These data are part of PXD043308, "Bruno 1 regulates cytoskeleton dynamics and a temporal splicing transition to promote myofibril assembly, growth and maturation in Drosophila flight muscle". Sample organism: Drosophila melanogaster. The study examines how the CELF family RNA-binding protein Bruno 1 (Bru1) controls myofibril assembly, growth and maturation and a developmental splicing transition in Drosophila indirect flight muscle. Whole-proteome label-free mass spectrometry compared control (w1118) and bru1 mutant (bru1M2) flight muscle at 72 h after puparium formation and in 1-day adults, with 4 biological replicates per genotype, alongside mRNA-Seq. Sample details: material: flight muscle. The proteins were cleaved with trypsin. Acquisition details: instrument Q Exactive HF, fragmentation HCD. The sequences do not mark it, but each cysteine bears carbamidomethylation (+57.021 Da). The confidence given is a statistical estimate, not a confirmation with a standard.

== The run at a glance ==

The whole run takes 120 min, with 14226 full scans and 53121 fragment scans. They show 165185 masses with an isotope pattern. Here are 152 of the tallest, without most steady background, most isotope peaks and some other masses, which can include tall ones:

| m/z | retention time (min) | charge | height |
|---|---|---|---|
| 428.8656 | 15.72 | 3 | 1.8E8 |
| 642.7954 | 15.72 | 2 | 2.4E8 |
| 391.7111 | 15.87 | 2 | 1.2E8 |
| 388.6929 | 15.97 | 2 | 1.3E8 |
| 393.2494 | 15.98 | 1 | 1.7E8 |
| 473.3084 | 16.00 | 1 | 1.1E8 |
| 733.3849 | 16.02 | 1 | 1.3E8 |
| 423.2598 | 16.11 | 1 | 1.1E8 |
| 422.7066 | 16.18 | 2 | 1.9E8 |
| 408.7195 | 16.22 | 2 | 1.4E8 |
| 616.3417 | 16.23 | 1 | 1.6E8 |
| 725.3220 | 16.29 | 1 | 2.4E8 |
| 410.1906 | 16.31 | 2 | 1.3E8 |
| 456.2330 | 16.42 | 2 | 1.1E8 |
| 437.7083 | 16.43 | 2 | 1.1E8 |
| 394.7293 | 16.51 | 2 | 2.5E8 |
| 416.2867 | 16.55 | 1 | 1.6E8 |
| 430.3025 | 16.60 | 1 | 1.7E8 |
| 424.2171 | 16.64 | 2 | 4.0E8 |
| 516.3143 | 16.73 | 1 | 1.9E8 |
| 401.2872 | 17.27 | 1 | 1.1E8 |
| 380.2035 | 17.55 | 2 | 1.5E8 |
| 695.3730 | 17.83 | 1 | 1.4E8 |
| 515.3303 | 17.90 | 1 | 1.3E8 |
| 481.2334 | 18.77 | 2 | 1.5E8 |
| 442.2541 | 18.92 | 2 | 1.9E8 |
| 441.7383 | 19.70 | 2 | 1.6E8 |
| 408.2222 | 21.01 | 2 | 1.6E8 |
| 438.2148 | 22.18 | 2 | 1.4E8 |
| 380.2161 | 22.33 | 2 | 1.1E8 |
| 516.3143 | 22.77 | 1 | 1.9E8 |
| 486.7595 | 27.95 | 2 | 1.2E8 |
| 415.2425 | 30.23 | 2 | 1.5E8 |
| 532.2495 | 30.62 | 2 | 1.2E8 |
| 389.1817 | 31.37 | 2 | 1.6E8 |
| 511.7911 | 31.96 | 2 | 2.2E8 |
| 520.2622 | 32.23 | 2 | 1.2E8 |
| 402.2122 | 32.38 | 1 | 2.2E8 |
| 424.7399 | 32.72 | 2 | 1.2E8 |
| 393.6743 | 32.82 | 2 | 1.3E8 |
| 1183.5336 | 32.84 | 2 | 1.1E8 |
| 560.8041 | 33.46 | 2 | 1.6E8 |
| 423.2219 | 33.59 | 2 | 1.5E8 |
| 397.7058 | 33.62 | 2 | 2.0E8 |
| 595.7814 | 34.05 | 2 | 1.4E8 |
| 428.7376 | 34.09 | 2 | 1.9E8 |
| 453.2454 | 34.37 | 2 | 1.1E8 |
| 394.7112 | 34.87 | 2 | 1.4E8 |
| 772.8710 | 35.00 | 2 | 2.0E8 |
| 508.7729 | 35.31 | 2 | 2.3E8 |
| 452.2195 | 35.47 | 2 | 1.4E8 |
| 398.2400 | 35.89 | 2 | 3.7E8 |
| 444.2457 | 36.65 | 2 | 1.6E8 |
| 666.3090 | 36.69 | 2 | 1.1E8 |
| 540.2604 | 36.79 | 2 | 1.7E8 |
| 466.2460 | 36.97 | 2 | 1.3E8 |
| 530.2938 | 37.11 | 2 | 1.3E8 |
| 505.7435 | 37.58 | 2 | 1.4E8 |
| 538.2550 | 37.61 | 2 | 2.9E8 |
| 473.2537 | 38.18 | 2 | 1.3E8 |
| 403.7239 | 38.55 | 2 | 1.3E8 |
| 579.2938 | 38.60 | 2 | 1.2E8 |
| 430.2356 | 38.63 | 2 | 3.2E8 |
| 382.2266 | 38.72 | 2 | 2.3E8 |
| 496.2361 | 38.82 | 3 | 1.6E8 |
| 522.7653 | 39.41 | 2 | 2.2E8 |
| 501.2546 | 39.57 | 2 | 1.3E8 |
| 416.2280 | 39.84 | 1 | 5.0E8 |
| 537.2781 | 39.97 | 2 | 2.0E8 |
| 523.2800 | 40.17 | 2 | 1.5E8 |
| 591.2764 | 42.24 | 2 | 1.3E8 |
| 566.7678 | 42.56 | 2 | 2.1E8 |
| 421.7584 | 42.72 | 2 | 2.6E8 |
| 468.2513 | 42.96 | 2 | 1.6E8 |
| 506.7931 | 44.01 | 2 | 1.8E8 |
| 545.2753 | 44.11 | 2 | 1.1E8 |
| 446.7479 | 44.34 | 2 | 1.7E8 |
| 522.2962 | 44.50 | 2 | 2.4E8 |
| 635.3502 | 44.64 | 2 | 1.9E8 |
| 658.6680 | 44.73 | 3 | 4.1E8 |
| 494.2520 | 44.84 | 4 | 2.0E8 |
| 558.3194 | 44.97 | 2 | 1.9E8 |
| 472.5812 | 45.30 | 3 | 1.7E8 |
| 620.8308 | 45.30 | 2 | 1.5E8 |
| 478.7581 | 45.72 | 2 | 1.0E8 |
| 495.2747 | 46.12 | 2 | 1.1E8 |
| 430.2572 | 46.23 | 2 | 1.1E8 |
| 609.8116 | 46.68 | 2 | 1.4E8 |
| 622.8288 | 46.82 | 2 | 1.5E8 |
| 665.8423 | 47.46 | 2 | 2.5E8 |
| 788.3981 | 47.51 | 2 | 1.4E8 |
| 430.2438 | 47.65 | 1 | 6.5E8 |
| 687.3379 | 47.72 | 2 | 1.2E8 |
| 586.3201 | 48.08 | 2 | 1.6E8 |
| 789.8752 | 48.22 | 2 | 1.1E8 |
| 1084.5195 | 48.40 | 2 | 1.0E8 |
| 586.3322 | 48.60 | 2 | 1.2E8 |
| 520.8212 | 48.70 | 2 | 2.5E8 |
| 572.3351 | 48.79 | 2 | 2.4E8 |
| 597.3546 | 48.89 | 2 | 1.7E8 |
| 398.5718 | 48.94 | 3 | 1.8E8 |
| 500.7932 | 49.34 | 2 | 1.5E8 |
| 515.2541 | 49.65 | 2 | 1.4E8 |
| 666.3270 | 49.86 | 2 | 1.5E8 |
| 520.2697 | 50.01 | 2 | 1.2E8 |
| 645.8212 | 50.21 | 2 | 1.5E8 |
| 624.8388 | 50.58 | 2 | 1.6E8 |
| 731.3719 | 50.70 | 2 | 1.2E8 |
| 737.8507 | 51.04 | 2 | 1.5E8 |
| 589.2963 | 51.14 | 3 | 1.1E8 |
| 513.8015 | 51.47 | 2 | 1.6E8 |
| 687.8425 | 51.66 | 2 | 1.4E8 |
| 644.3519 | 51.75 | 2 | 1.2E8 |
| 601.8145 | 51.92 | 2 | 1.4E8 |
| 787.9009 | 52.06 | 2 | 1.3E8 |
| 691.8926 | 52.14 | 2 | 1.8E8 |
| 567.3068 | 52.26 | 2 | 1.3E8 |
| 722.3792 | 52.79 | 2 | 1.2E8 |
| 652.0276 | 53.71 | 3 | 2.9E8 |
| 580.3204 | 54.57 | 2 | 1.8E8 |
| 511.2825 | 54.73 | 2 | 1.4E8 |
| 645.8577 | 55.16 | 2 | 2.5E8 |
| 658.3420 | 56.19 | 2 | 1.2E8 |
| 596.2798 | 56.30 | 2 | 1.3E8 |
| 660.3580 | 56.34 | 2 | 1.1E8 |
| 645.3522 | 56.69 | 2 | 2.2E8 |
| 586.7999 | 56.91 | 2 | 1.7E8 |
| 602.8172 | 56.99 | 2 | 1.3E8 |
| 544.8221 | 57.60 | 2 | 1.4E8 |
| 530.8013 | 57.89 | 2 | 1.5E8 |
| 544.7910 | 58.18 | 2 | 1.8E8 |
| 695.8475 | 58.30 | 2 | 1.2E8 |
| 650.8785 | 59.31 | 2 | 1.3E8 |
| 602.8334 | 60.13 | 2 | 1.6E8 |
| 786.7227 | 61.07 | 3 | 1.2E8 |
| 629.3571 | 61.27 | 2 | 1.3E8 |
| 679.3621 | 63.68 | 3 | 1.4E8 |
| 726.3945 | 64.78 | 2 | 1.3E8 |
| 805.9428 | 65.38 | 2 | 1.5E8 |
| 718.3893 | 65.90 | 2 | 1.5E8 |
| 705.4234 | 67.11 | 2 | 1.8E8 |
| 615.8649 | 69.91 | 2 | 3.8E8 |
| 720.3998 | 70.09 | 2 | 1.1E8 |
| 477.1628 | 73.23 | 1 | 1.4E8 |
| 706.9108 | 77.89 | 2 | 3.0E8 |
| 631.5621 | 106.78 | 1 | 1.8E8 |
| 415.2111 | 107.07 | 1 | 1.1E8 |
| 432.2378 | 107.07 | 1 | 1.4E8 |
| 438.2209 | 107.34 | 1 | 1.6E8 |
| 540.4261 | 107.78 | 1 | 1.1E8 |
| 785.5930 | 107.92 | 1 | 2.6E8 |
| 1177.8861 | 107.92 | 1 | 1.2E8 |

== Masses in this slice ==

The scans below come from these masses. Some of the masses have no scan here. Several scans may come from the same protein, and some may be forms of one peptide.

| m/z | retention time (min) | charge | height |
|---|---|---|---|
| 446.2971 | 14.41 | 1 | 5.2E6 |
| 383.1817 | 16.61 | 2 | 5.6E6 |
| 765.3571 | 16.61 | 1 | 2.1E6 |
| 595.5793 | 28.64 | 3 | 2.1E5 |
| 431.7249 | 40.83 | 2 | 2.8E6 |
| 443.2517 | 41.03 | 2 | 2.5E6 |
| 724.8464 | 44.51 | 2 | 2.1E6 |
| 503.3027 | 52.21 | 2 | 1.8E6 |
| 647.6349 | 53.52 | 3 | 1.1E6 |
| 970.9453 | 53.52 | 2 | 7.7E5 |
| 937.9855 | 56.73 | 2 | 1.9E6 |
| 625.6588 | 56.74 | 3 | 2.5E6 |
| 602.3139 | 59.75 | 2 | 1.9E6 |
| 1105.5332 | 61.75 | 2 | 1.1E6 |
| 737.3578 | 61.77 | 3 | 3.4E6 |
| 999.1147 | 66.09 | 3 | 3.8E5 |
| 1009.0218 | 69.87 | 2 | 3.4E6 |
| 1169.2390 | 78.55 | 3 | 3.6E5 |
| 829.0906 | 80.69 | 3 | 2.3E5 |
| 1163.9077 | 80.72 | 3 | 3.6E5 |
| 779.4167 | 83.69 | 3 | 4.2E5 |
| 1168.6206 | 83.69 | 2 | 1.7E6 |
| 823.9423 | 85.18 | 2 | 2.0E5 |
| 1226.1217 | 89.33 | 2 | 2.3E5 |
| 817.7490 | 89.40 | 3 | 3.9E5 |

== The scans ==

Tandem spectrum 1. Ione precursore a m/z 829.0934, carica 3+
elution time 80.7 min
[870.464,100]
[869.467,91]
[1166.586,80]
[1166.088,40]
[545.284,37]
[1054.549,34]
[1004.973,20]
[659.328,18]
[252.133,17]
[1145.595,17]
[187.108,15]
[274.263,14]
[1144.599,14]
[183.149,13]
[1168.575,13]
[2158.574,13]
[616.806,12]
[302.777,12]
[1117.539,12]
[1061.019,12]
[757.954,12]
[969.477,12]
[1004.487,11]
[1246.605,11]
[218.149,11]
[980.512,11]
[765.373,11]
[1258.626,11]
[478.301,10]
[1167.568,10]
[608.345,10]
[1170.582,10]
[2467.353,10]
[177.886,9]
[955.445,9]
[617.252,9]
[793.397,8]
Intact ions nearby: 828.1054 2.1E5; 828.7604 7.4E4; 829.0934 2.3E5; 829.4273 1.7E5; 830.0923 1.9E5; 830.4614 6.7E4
Best candidate: GPPILAEDFLDIQGQPINPWSR with a sodium ion in place of a proton (+21.982 Da) (unlocalised) (0.40); alternatively anything else (0.60)
From: V-type proton ATPase subunit B (Vha55, P31409), if the peptide is right
Interpreted peaks: 252.133 b3 | 478.301 b5 | 545.284 y4 | 659.328 y5 | 793.397 b8 | 869.467 y7 | 870.464 y7 13C | 980.512 y8-NH3 | 1004.487 y17++ | 1054.549 y9 | 1061.019 y18++ | 1166.088 y20++ | 1166.586 y20++ 13C

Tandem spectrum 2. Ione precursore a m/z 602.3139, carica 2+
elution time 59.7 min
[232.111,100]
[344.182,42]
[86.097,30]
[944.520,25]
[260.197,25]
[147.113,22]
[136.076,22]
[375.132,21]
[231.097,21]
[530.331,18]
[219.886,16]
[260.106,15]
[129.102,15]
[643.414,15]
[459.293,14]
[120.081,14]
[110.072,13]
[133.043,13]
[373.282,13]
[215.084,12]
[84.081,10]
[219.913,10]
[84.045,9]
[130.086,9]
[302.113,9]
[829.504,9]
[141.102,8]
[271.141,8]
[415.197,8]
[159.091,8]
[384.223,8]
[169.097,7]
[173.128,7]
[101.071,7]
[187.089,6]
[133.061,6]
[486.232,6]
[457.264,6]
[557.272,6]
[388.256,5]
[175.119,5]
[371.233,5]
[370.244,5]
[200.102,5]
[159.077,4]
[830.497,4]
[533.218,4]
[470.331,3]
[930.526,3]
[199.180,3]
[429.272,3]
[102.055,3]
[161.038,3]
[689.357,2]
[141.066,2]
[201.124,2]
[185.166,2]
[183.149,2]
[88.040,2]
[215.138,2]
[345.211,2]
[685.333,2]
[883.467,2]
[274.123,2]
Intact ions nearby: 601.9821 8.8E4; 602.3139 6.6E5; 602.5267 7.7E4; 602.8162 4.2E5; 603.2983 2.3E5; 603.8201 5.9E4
Best candidate: CVDWLAAQIK (0.99)
From: ATP-dependent 6-phosphofructokinase (Pfk, P52034)
Interpreted peaks: 84.045 immonium Q-NH3 | 84.081 immonium K-NH3 | 86.097 immonium L/I | 88.040 immonium D | 101.071 immonium Q | 129.102 y1-H2O | 130.086 y1-NH3 | 133.043 a1 | 147.113 y1 | 159.091 immonium W | 200.102 int(AQ) | 232.111 a2 | 260.106 b2 | 260.197 y2 | 271.141 int(AAQ) | 302.113 int(DW) | 370.244 y3-H2O | 371.233 y3-NH3 | 375.132 b3 | 384.223 int(LAAQ) | 388.256 y3 | 415.197 int(DWL) | 459.293 y4 | 486.232 int(DWLA) | 530.331 y5 | 643.414 y6 | 944.520 y8

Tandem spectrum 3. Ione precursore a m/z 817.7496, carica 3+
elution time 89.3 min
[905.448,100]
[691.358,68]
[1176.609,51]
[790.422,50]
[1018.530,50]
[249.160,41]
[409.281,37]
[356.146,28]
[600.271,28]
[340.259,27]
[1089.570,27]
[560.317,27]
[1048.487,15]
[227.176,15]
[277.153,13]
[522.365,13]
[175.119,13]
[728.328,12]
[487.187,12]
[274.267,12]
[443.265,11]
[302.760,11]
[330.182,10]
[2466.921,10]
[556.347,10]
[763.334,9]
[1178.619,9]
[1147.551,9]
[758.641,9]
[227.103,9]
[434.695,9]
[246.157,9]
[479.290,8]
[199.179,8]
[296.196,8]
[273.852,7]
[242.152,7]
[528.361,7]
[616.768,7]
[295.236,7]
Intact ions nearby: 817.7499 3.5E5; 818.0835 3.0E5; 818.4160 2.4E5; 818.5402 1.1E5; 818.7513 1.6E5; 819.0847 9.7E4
Best candidate: IYPEEMIQTGISAIDVMNSIAR (0.99)
From: V-type proton ATPase subunit B (Vha55, P31409)
Interpreted peaks: 175.119 y1 | 227.103 int(PE) | 242.152 int(IQ) | 246.157 y2 | 249.160 a2 | 277.153 b2 | 356.146 int(PEE) | 487.187 int(PEEM) | 560.317 y5 | 600.271 int(PEEMI) | 691.358 y6 | 728.328 int(PEEMIQ) | 763.334 b6 | 790.422 y7 | 905.448 y8 | 1018.530 y9 | 1089.570 y10 | 1176.609 y11

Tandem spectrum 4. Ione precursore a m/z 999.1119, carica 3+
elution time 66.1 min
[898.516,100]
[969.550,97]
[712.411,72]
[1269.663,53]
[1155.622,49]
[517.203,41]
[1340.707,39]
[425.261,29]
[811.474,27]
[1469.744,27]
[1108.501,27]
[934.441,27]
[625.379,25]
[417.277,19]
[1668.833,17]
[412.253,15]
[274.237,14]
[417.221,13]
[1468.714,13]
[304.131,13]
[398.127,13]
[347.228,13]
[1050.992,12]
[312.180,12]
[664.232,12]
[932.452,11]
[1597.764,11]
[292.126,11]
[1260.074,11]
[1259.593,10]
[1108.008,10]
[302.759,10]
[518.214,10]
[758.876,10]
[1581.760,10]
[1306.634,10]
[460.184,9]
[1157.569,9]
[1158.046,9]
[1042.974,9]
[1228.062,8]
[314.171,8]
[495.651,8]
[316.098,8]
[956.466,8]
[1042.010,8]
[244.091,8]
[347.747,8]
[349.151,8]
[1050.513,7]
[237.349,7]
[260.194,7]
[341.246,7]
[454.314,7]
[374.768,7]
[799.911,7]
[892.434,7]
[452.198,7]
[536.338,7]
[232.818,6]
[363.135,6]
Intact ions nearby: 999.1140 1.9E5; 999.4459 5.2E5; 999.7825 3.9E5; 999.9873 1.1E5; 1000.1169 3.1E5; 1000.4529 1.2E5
Best candidate: EGYQGM(ox)VDGGDCIQEANWASVSSIIHR (0.99)
From: ATP-dependent 6-phosphofructokinase (Pfk, P52034)
Interpreted peaks: 304.131 int(GM(ox)V) | 312.180 y2 | 349.151 int(GYQ) | 425.261 y3 | 460.184 b4-H2O | 517.203 b5-H2O | 625.379 y5 | 664.232 b6-H2O | 712.411 y6 | 811.474 y7 | 898.516 y8 | 969.550 y9 | 1050.513 y19++ | 1108.008 y20++ | 1108.501 y20++ 13C | 1155.622 y10 | 1157.569 y21++ | 1259.593 y23++ | 1269.663 y11 | 1340.707 y12 | 1469.744 y13

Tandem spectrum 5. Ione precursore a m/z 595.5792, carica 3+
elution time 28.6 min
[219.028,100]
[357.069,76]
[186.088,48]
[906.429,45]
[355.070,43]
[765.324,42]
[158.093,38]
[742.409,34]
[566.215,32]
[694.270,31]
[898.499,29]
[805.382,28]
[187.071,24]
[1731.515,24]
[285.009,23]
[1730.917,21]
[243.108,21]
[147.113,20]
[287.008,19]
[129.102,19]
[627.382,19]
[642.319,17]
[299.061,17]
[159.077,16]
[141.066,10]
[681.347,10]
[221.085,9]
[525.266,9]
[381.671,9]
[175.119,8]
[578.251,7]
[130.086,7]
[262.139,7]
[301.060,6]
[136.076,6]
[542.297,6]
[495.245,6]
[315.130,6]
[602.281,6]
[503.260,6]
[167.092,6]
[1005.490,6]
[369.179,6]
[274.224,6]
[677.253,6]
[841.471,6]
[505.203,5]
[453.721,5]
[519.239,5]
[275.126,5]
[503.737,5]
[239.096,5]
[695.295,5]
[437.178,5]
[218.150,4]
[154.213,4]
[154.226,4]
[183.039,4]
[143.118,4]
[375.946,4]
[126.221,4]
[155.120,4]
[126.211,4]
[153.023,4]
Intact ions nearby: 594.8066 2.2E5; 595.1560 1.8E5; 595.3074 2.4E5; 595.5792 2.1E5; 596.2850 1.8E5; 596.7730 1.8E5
Best candidate: FPHHENEEAQCCAR (0.90)
From: Cysteine--tRNA ligase (CysRS-m, Q7K3P0)
Interpreted peaks: 158.093 y1-NH3 | 175.119 y1 | 381.671 b6++ | 437.178 b7-H2O++ | 519.239 b4 | 566.215 y4 | 677.253 y5-NH3 | 694.270 y5 | 765.324 y6

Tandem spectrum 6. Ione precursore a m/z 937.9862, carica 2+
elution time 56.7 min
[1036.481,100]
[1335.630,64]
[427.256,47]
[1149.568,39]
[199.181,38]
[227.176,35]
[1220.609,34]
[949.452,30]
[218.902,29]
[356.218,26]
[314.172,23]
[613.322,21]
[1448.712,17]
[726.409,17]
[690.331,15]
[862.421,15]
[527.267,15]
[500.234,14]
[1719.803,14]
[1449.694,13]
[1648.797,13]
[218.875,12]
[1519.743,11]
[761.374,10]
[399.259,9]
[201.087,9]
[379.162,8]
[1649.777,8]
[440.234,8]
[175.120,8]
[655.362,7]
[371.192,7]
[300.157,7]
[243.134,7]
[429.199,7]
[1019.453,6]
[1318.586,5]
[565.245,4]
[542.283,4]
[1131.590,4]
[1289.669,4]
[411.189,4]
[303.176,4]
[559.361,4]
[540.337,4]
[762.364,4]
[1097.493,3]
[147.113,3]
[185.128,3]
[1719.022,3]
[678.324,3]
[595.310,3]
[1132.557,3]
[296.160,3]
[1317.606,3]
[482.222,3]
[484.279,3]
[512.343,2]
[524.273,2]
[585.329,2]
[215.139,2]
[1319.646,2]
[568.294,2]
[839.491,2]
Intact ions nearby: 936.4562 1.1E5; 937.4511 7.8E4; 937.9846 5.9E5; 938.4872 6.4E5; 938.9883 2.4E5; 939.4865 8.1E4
Best candidate: IIEAIDAISSTAYSHQR (0.99)
From: ATP-dependent 6-phosphofructokinase (Pfk, P52034)
Interpreted peaks: 175.120 y1 | 185.128 int(AI) | 199.181 a2 | 201.087 int(EA) | 215.139 int(IE-CO) | 227.176 b2 | 243.134 int(IE) | 296.160 int(IEA-H2O) | 300.157 int(AID) | 303.176 y2 | 314.172 int(IEA) | 356.218 b3 | 371.192 int(AIDA) | 399.259 a4 | 427.256 b4 | 429.199 int(EAID) | 440.234 y3 | 512.343 a5 | 527.267 y4 | 540.337 b5 | 655.362 b6 | 690.331 y5 | 726.409 b7 | 761.374 y6 | 839.491 b8 | 862.421 y7 | 949.452 y8 | 1019.453 y9-NH3 | 1036.481 y9 | 1132.557 y10-NH3 | 1149.568 y10 | 1220.609 y11 | 1317.606 y12-H2O | 1318.586 y12-NH3 | 1335.630 y12 | 1448.712 y13 | 1519.743 y14 | 1648.797 y15

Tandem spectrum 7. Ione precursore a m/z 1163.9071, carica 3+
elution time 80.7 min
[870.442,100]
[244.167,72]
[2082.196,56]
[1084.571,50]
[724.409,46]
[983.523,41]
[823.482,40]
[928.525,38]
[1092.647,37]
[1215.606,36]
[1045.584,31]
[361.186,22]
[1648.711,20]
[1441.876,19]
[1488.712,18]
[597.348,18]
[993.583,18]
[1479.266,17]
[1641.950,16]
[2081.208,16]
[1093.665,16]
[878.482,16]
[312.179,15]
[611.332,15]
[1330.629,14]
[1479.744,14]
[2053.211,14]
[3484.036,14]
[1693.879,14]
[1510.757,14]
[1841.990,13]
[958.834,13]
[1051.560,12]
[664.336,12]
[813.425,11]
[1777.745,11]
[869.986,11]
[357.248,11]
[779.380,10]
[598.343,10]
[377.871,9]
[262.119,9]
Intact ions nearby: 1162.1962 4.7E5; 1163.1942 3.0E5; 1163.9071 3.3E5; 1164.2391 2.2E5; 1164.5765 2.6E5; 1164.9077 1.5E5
Best candidate: FNVLHIVGLVGSIDNDFCGTDMTIGTDTALHR at M+1 (0.99)
From: ATP-dependent 6-phosphofructokinase (Pfk, P52034)
Interpreted peaks: 262.119 b2 | 312.179 y2 | 361.186 b3 | 597.348 y5 | 611.332 b5 | 724.409 b6 | 813.425 y7 | 823.482 b7 | 870.442 y8 | 983.523 y9 | 993.583 b9 | 1084.571 y10 | 1092.647 b10 | 1215.606 y11 | 1330.629 y12 | 1488.712 y14 | 1648.711 y15 | 1693.879 b16

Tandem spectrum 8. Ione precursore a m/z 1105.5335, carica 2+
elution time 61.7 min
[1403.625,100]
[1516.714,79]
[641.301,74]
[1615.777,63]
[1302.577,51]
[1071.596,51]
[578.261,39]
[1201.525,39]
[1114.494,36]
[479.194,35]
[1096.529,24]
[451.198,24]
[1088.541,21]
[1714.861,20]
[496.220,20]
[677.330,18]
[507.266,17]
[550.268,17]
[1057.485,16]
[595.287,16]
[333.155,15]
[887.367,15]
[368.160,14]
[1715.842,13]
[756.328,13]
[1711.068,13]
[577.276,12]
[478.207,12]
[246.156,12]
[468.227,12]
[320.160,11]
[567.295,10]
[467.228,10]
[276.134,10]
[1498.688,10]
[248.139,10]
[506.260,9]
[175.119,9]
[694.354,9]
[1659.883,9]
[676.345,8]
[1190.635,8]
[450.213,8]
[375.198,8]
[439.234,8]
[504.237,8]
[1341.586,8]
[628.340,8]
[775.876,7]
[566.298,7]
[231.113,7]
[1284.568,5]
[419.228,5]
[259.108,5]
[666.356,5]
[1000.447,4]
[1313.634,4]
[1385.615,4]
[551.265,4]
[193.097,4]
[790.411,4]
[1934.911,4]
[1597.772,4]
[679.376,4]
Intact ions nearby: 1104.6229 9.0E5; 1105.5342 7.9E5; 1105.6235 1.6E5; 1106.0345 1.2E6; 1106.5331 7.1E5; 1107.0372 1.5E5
Best candidate: QFGYVVLTTSGGIMDHEEAR (0.99)
From: Small ribosomal subunit protein uS8A (RpS15Aa, P48149) (or a close relative)
Interpreted peaks: 175.119 y1 | 246.156 y2 | 248.139 a2 | 259.108 b2-NH3 | 276.134 b2 | 320.160 int(GYV) | 333.155 b3 | 368.160 int(FGY) | 375.198 y3 | 419.228 int(GYVV) | 467.228 int(FGYV) | 468.227 a4 | 478.207 b4-H2O | 479.194 b4-NH3 | 496.220 b4 | 504.237 y4 | 567.295 a5 | 577.276 b5-H2O | 578.261 b5-NH3 | 595.287 b5 | 641.301 y5 | 676.345 b6-H2O | 677.330 b6-NH3 | 694.354 b6 | 756.328 y6 | 790.411 b7-NH3 | 887.367 y7 | 1000.447 y8 | 1057.485 y9 | 1096.529 precursor-H2O++ | 1114.494 y10 | 1201.525 y11 | 1284.568 y12-H2O | 1302.577 y12 | 1385.615 y13-H2O | 1403.625 y13 | 1498.688 y14-H2O | 1516.714 y14 | 1597.772 y15-H2O | 1615.777 y15 | 1714.861 y16 | 1934.911 y18

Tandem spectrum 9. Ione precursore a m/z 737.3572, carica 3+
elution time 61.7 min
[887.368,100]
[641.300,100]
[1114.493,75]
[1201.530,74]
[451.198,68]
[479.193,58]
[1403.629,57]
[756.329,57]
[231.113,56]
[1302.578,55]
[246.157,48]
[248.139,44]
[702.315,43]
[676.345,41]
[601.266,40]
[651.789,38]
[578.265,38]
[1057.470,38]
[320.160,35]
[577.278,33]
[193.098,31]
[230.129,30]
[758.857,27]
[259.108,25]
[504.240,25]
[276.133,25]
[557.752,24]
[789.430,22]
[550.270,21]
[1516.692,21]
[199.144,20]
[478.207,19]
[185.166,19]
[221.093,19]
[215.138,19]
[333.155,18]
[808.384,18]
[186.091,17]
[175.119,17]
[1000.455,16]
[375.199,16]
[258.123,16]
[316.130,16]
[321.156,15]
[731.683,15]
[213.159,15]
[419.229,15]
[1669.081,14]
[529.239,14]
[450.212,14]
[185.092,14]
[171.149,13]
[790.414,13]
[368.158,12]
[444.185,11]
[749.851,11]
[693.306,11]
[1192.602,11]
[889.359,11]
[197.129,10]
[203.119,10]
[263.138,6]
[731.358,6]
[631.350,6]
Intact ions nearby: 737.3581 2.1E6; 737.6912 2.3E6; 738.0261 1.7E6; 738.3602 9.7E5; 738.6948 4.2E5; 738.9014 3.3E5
The same neutral mass as scan 8, at another charge and at about the same time. Recurring here: scan 8's y7, y8, y9, y10, y11, y12, y13 and y14.
Best candidate: QFGYVVLTTSGGIMDHEEAR (0.99)
From: Small ribosomal subunit protein uS8A (RpS15Aa, P48149) (or a close relative)
Interpreted peaks: 171.149 int(VV-CO) | 175.119 y1 | 185.166 int(VL-CO) | 193.098 int(GY-CO) | 197.129 int(LT-H2O) | 199.144 int(VV) | 213.159 int(VL) | 215.138 int(LT) | 221.093 int(GY) | 246.157 y2 | 248.139 a2 | 258.123 b2-H2O | 259.108 b2-NH3 | 263.138 int(YV) | 276.133 b2 | 316.130 b3-NH3 | 320.160 int(GYV) | 321.156 y5++ | 333.155 b3 | 368.158 int(FGY) | 375.199 y3 | 419.229 int(GYVV) | 444.185 y7++ | 478.207 b4-H2O | 479.193 b4-NH3 | 504.240 y4 | 529.239 y9++ | 557.752 y10++ | 577.278 b5-H2O | 578.265 b5-NH3 | 601.266 y11++ | 641.300 y5 | 651.789 y12++ | 676.345 b6-H2O | 693.306 y13-H2O++ | 702.315 y13++ | 731.358 precursor-H2O+++ | 731.683 precursor-NH3+++ | 749.851 y14-H2O++ | 756.329 y6 | 758.857 y14++ | 789.430 b7-H2O | 790.414 b7-NH3 | 808.384 y15++ | 887.368 y7 | 1000.455 y8 | 1057.470 y9 | 1114.493 y10 | 1192.602 b12-H2O | 1201.530 y11 | 1302.578 y12 | 1403.629 y13 | 1516.692 y14

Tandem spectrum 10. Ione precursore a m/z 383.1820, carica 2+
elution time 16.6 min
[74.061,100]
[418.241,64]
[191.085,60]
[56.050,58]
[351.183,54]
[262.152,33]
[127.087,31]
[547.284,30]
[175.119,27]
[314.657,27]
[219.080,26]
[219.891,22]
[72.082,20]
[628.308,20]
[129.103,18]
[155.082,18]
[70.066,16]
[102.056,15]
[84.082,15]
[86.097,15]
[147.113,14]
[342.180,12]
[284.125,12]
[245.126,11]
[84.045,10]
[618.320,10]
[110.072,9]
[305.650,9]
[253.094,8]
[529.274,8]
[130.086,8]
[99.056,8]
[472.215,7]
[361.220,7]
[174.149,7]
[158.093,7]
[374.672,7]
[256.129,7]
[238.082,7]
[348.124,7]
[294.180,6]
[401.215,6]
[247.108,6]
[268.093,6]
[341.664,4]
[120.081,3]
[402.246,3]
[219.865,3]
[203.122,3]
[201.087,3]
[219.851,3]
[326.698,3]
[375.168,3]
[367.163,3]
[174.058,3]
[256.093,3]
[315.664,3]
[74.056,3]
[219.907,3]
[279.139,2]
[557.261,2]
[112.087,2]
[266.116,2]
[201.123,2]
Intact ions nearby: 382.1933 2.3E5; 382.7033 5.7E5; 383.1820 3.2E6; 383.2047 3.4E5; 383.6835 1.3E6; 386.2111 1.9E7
Best candidate: M(ox)AEGVSR (0.99)
From: ATP-dependent 6-phosphofructokinase (Pfk, P52034)
Interpreted peaks: 72.082 immonium V | 84.045 immonium E-H2O | 102.056 immonium E | 112.087 immonium R-NH3 | 155.082 b2-CH4SO | 158.093 y1-NH3 | 175.119 y1 | 191.085 a2 | 219.080 b2 | 245.126 y2-NH3 | 262.152 y2 | 284.125 b3-CH4SO | 348.124 b3 | 351.183 precursor-CH4SO++ | 361.220 y3 | 374.672 precursor-NH3++ | 401.215 y4-NH3 | 418.241 y4 | 529.274 y5-H2O | 547.284 y5 | 618.320 y6

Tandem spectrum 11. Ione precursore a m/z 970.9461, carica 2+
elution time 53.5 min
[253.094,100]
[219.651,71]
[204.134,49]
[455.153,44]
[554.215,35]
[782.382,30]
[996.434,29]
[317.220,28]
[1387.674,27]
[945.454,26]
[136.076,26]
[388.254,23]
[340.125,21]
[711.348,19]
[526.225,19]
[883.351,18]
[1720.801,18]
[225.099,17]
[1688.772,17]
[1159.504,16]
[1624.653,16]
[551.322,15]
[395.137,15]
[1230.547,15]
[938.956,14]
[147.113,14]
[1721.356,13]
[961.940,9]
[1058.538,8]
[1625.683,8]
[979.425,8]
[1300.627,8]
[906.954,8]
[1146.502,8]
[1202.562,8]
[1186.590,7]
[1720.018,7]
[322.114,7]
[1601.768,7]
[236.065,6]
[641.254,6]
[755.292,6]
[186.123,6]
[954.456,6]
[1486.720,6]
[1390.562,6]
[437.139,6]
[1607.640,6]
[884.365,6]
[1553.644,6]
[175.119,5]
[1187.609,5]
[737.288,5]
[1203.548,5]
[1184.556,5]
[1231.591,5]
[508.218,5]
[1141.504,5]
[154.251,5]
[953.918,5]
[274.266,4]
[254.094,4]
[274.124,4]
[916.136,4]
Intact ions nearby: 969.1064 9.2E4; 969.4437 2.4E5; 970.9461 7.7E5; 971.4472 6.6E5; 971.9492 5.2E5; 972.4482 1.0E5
Best candidate: DHSDVSNQLYACYAIGK (0.99)
From: V-type proton ATPase subunit B (Vha55, P31409)
Interpreted peaks: 136.076 immonium Y | 147.113 y1 | 186.123 y2-H2O | 204.134 y2 | 225.099 a2 | 253.094 b2 | 317.220 y3 | 322.114 b3-H2O | 340.125 b3 | 388.254 y4 | 395.137 int(YAC) | 437.139 b4-H2O | 455.153 b4 | 526.225 a5 | 551.322 y5 | 554.215 b5 | 641.254 b6 | 711.348 y6 | 737.288 b7-H2O | 755.292 b7 | 782.382 y7 | 883.351 b8 | 945.454 y8 | 961.940 precursor-H2O++ | 979.425 b9-NH3 | 996.434 b9 | 1058.538 y9 | 1141.504 b10-H2O | 1159.504 b10 | 1186.590 y10 | 1230.547 b11 | 1300.627 y11 | 1387.674 y12 | 1390.562 b12 | 1486.720 y13 | 1553.644 b13 | 1601.768 y14 | 1607.640 b14-NH3 | 1624.653 b14 | 1688.772 y15

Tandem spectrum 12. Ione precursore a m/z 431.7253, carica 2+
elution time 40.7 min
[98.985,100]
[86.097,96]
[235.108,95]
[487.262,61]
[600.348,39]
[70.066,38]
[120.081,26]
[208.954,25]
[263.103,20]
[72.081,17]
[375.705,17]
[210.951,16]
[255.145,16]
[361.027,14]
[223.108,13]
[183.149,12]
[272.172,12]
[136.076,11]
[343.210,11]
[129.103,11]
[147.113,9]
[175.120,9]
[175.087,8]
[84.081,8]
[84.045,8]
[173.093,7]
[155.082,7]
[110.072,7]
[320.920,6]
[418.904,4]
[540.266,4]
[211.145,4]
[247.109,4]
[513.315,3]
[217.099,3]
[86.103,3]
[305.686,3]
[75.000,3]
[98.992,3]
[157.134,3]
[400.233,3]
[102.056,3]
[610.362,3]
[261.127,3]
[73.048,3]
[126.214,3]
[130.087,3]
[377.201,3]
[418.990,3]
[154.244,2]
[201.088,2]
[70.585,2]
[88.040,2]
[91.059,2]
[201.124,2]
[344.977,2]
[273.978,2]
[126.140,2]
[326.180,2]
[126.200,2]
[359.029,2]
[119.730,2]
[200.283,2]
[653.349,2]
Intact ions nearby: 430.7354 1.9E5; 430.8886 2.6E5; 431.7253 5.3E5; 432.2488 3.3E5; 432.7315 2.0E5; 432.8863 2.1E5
Best candidate: DFISQPR (0.98)
From: V-type proton ATPase subunit B (Vha55, P31409)
Interpreted peaks: 70.066 immonium P | 84.045 immonium Q-NH3 | 86.097 immonium L/I | 88.040 a1 | 120.081 immonium F | 175.120 y1 | 201.124 int(IS) | 235.108 a2 | 255.145 y2-NH3 | 263.103 b2 | 272.172 y2 | 400.233 y3 | 487.262 y4 | 600.348 y5

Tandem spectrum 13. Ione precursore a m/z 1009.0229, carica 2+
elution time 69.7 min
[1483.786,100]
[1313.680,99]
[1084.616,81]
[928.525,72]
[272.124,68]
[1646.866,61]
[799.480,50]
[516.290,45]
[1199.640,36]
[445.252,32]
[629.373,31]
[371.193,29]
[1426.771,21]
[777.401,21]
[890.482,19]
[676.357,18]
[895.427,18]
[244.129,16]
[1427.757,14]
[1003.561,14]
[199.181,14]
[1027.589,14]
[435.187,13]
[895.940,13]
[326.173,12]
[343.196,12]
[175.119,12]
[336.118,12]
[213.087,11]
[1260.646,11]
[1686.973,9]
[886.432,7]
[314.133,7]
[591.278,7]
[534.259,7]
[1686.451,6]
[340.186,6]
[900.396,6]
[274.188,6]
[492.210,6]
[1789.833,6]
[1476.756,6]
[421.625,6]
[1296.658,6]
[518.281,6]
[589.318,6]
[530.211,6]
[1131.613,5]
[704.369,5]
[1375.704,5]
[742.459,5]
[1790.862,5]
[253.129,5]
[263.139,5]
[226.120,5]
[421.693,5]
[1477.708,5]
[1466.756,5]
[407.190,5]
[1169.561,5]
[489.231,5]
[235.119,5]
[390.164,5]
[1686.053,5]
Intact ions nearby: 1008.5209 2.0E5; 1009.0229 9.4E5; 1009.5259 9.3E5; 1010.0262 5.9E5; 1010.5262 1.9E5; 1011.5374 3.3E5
Best candidate: GDVVYGINDGVEGLIAGNVR (0.99)
From: ATP-dependent 6-phosphofructokinase (Pfk, P52034)
Interpreted peaks: 175.119 y1 | 244.129 a3 | 263.139 int(VY) | 272.124 b3 | 274.188 y2 | 343.196 a4 | 371.193 b4 | 445.252 y4 | 516.290 y5 | 534.259 b5 | 591.278 b6 | 629.373 y6 | 704.369 b7 | 742.459 y7 | 799.480 y8 | 928.525 y9 | 1027.589 y10 | 1084.616 y11 | 1199.640 y12 | 1296.658 y13-NH3 | 1313.680 y13 | 1426.771 y14 | 1466.756 y15-NH3 | 1483.786 y15 | 1646.866 y16
Likely co-fragmented peptide: LLPDTTDEQLLTSALEEK (2+, m/z 1008.52): 518.281 y4 | 589.318 y5 | 676.357 y6 | 777.401 y7 | 890.482 y8 | 1375.704 y12

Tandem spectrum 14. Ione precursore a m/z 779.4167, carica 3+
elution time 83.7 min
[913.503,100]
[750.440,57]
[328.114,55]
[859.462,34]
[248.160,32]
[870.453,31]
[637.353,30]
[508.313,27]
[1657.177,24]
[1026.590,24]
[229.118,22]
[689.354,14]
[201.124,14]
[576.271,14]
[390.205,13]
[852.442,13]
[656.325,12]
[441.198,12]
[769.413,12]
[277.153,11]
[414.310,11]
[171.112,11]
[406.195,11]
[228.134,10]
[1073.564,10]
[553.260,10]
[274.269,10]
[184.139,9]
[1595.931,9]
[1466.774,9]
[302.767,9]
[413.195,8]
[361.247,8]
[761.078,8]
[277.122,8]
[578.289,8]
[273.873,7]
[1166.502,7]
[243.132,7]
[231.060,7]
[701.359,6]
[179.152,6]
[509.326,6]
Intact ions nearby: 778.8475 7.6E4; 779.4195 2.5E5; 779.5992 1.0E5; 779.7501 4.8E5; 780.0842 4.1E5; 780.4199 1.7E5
Best candidate: AVVGEEALTPDDLLYLEFLTK (0.99)
From: V-type proton ATPase subunit B (Vha55, P31409)
Interpreted peaks: 171.112 b2 | 201.124 int(DL-CO) | 229.118 int(DL) | 231.060 int(DD) | 243.132 int(LE) | 248.160 y2 | 277.153 int(LY) | 328.114 int(PDD) | 361.247 y3 | 390.205 int(LEF) | 406.195 int(YLE) | 441.198 int(PDDL) | 508.313 y4 | 637.353 y5 | 656.325 b7 | 750.440 y6 | 769.413 b8 | 852.442 b9-H2O | 870.453 b9 | 913.503 y7 | 1026.590 y8 | 1466.774 y12

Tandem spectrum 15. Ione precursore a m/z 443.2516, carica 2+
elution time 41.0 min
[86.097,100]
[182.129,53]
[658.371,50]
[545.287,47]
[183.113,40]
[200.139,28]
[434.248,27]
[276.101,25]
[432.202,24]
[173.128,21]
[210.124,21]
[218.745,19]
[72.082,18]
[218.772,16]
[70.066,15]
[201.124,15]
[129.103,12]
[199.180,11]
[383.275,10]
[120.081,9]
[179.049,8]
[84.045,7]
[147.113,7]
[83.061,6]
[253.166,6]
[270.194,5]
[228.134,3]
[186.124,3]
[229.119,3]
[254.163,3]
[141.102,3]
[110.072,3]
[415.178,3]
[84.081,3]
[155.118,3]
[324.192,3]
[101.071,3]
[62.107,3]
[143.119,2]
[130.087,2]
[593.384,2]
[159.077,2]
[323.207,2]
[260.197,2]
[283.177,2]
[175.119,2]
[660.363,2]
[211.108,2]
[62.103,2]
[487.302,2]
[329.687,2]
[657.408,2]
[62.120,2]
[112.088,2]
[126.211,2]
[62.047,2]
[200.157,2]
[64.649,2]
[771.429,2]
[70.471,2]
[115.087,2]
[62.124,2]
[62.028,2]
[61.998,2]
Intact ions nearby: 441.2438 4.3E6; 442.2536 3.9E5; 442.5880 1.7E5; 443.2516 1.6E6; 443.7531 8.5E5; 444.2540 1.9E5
Best candidate: QVLLRPC (0.98)
From: Small ribosomal subunit protein uS8A (RpS15Aa, P48149) (or a close relative)
Interpreted peaks: 70.066 immonium P | 72.082 immonium V | 84.045 immonium Q-NH3 | 86.097 immonium L/I | 101.071 a1 | 112.088 immonium R-NH3 | 179.049 y1 | 200.139 a2 | 210.124 b2-H2O | 211.108 b2-NH3 | 228.134 b2 | 254.163 int(RP) | 270.194 int(LR) | 276.101 y2 | 323.207 b3-H2O | 324.192 b3-NH3 | 329.687 y5++ | 383.275 int(LLR) | 415.178 y3-NH3 | 432.202 y3 | 434.248 precursor-H2O++ | 545.287 y4 | 658.371 y5

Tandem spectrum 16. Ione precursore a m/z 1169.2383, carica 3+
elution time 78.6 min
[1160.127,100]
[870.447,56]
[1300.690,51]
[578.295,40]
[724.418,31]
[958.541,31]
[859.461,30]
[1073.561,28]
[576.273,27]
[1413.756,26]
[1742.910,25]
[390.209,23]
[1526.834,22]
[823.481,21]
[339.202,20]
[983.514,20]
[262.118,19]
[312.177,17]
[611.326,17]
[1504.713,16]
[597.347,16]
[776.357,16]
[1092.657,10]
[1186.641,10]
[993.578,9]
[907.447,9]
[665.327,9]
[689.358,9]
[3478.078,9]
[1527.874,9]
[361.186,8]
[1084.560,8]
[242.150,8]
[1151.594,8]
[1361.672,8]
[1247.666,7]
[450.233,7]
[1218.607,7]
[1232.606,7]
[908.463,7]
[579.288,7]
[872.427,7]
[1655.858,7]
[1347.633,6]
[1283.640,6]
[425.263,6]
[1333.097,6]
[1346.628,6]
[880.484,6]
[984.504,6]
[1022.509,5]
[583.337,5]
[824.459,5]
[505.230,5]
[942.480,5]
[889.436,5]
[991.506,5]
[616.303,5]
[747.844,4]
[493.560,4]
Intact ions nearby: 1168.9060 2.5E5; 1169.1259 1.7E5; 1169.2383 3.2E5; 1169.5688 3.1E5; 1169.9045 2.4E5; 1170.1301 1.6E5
Best candidate: FNVLHIVGLVGSIDNDFCGTDM(ox)TIGTDTALHR at M+1 (0.95)
From: ATP-dependent 6-phosphofructokinase (Pfk, P52034)
Interpreted peaks: 262.118 b2 | 312.177 y2 | 361.186 b3 | 425.263 y3 | 583.337 a5 | 597.347 y5 | 611.326 b5 | 616.303 y11++ | 724.418 b6 | 823.481 b7 | 870.447 y8 | 983.514 y9 | 993.578 b9 | 1084.560 y10 | 1092.657 b10 | 1333.097 y25-NH3++ | 1346.628 y12 | 1347.633 y12 13C | 1504.713 y14

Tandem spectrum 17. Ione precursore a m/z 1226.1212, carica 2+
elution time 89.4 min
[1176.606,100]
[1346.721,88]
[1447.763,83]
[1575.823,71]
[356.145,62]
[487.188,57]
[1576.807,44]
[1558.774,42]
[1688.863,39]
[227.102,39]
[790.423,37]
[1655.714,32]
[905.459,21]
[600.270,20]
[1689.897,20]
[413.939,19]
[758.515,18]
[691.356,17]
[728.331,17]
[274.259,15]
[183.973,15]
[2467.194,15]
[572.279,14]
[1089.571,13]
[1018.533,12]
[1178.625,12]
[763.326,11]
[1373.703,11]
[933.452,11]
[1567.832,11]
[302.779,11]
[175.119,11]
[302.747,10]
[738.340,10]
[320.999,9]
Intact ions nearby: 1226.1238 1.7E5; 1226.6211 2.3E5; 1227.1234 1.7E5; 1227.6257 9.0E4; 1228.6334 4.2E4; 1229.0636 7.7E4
The same neutral mass as scan 3, at another charge and at about the same time. The peaks in common include scan 3's b6, y1, y6, y7, y8, y9, y10 and y11.
Best candidate: IYPEEMIQTGISAIDVMNSIAR (0.99)
From: V-type proton ATPase subunit B (Vha55, P31409)
Interpreted peaks: 175.119 y1 | 227.102 int(PE) | 356.145 int(PEE) | 487.188 int(PEEM) | 600.270 int(PEEMI) | 691.356 y6 | 728.331 int(PEEMIQ) | 763.326 b6 | 790.423 y7 | 905.459 y8 | 1018.533 y9 | 1089.571 y10 | 1176.606 y11 | 1346.721 y13 | 1447.763 y14 | 1558.774 y15-NH3 | 1575.823 y15

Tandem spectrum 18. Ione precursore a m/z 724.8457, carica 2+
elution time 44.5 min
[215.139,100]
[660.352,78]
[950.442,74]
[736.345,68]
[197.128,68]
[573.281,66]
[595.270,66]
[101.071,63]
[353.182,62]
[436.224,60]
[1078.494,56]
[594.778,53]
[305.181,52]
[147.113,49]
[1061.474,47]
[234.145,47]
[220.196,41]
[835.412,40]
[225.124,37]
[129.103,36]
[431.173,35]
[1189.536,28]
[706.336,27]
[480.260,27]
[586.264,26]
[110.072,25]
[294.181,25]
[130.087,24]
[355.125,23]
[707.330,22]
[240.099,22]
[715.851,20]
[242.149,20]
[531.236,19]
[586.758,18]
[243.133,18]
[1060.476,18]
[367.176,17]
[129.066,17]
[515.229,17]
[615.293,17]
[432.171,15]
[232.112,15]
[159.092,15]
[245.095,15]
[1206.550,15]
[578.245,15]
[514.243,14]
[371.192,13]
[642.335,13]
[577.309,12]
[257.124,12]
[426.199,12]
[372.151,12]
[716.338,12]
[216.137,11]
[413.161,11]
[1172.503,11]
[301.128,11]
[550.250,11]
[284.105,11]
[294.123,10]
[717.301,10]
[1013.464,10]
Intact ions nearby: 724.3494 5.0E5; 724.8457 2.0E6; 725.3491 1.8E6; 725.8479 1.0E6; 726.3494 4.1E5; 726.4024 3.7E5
Best candidate: unassigned

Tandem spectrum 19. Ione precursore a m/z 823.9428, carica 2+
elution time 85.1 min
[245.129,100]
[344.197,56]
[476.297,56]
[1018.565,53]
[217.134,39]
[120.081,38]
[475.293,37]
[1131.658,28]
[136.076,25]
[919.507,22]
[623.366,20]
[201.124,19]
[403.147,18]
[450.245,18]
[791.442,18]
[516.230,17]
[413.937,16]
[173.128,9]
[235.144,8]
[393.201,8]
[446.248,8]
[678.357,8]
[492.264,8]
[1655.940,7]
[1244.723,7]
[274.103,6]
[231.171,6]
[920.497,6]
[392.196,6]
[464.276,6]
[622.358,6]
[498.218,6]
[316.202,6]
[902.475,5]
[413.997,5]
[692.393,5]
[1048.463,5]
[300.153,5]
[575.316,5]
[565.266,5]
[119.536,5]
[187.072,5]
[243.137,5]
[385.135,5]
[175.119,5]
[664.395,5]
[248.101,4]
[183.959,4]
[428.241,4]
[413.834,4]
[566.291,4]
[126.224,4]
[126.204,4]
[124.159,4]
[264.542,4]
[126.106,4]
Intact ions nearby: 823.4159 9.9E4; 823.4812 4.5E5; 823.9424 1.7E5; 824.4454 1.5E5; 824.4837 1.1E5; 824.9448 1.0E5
Best candidate: TDGELIVQLIDQFR (0.99)
From: Nucleotide exchange factor Sil1 (Sil1, Q9VBV5)
Interpreted peaks: 120.081 immonium F | 175.119 y1 | 274.103 b3 | 300.153 int(GEL) | 385.135 b4-H2O | 403.147 b4 | 450.245 y3 | 498.218 b5-H2O | 516.230 b5 | 565.266 y4 | 678.357 y5 | 791.442 y6 | 902.475 y7-NH3 | 919.507 y7 | 1018.565 y8 | 1131.658 y9 | 1244.723 y10

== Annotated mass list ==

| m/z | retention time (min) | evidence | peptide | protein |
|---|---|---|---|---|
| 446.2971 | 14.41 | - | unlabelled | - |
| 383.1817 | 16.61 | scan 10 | M(ox)AEGVSR | Pfk |
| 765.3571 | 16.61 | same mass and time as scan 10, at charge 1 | M(ox)AEGVSR | Pfk |
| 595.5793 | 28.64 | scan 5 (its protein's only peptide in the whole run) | FPHHENEEAQCCAR | CysRS-m (rests on one peptide) |
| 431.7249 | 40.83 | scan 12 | DFISQPR | Vha55 |
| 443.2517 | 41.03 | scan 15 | QVLLRPC | RpS15Aa (or a close relative) |
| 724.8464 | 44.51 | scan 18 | unlabelled | - |
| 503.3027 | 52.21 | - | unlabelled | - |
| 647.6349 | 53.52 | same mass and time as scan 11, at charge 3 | DHSDVSNQLYACYAIGK | Vha55 |
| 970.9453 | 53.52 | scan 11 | DHSDVSNQLYACYAIGK | Vha55 |
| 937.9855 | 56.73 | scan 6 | IIEAIDAISSTAYSHQR | Pfk |
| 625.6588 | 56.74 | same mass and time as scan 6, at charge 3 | IIEAIDAISSTAYSHQR | Pfk |
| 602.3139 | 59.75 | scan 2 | CVDWLAAQIK | Pfk |
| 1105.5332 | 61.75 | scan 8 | QFGYVVLTTSGGIMDHEEAR | RpS15Aa (or a close relative) |
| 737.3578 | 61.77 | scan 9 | QFGYVVLTTSGGIMDHEEAR | RpS15Aa (or a close relative) |
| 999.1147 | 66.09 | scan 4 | EGYQGM(ox)VDGGDCIQEANWASVSSIIHR | Pfk |
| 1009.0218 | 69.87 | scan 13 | GDVVYGINDGVEGLIAGNVR | Pfk |
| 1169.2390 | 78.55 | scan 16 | FNVLHIVGLVGSIDNDFCGTDM(ox)TIGTDTALHR at M+1 | Pfk |
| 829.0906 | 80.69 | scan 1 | GPPILAEDFLDIQGQPINPWSR with a sodium ion in place of a proton (+21.982 Da); the site is not settled (only a guess) | Vha55, if the peptide is right |
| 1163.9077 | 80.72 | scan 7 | FNVLHIVGLVGSIDNDFCGTDMTIGTDTALHR at M+1 | Pfk |
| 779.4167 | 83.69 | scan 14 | AVVGEEALTPDDLLYLEFLTK | Vha55 |
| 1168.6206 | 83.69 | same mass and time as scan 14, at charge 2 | AVVGEEALTPDDLLYLEFLTK | Vha55 |
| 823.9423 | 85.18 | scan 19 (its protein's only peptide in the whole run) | TDGELIVQLIDQFR | Sil1 (rests on one peptide) |
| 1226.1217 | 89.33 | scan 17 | IYPEEMIQTGISAIDVMNSIAR | Vha55 |
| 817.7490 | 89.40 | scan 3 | IYPEEMIQTGISAIDVMNSIAR | Vha55 |

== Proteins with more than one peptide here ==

- Scans 2, 4, 6, 7, 10, 13 and 16: 6 peptides of ATP-dependent 6-phosphofructokinase (Pfk, P52034). These scans cover residues 55-81, 155-203, 439-458, 625-631 and 692-701 of its 788 residues.
- Scans 3, 11, 12, 14 and 17: 4 peptides of V-type proton ATPase subunit B (Vha55, P31409). These scans cover residues 17-23, 143-164, 394-410 and 417-437 of its 490 residues. Scan 1 may belong here too.
- Scans 8, 9 and 15: 2 peptides of Small ribosomal subunit protein uS8A (RpS15Aa, P48149). These scans cover residues 24-30 and 98-117 of its 130 residues. Each could also come from a close relative.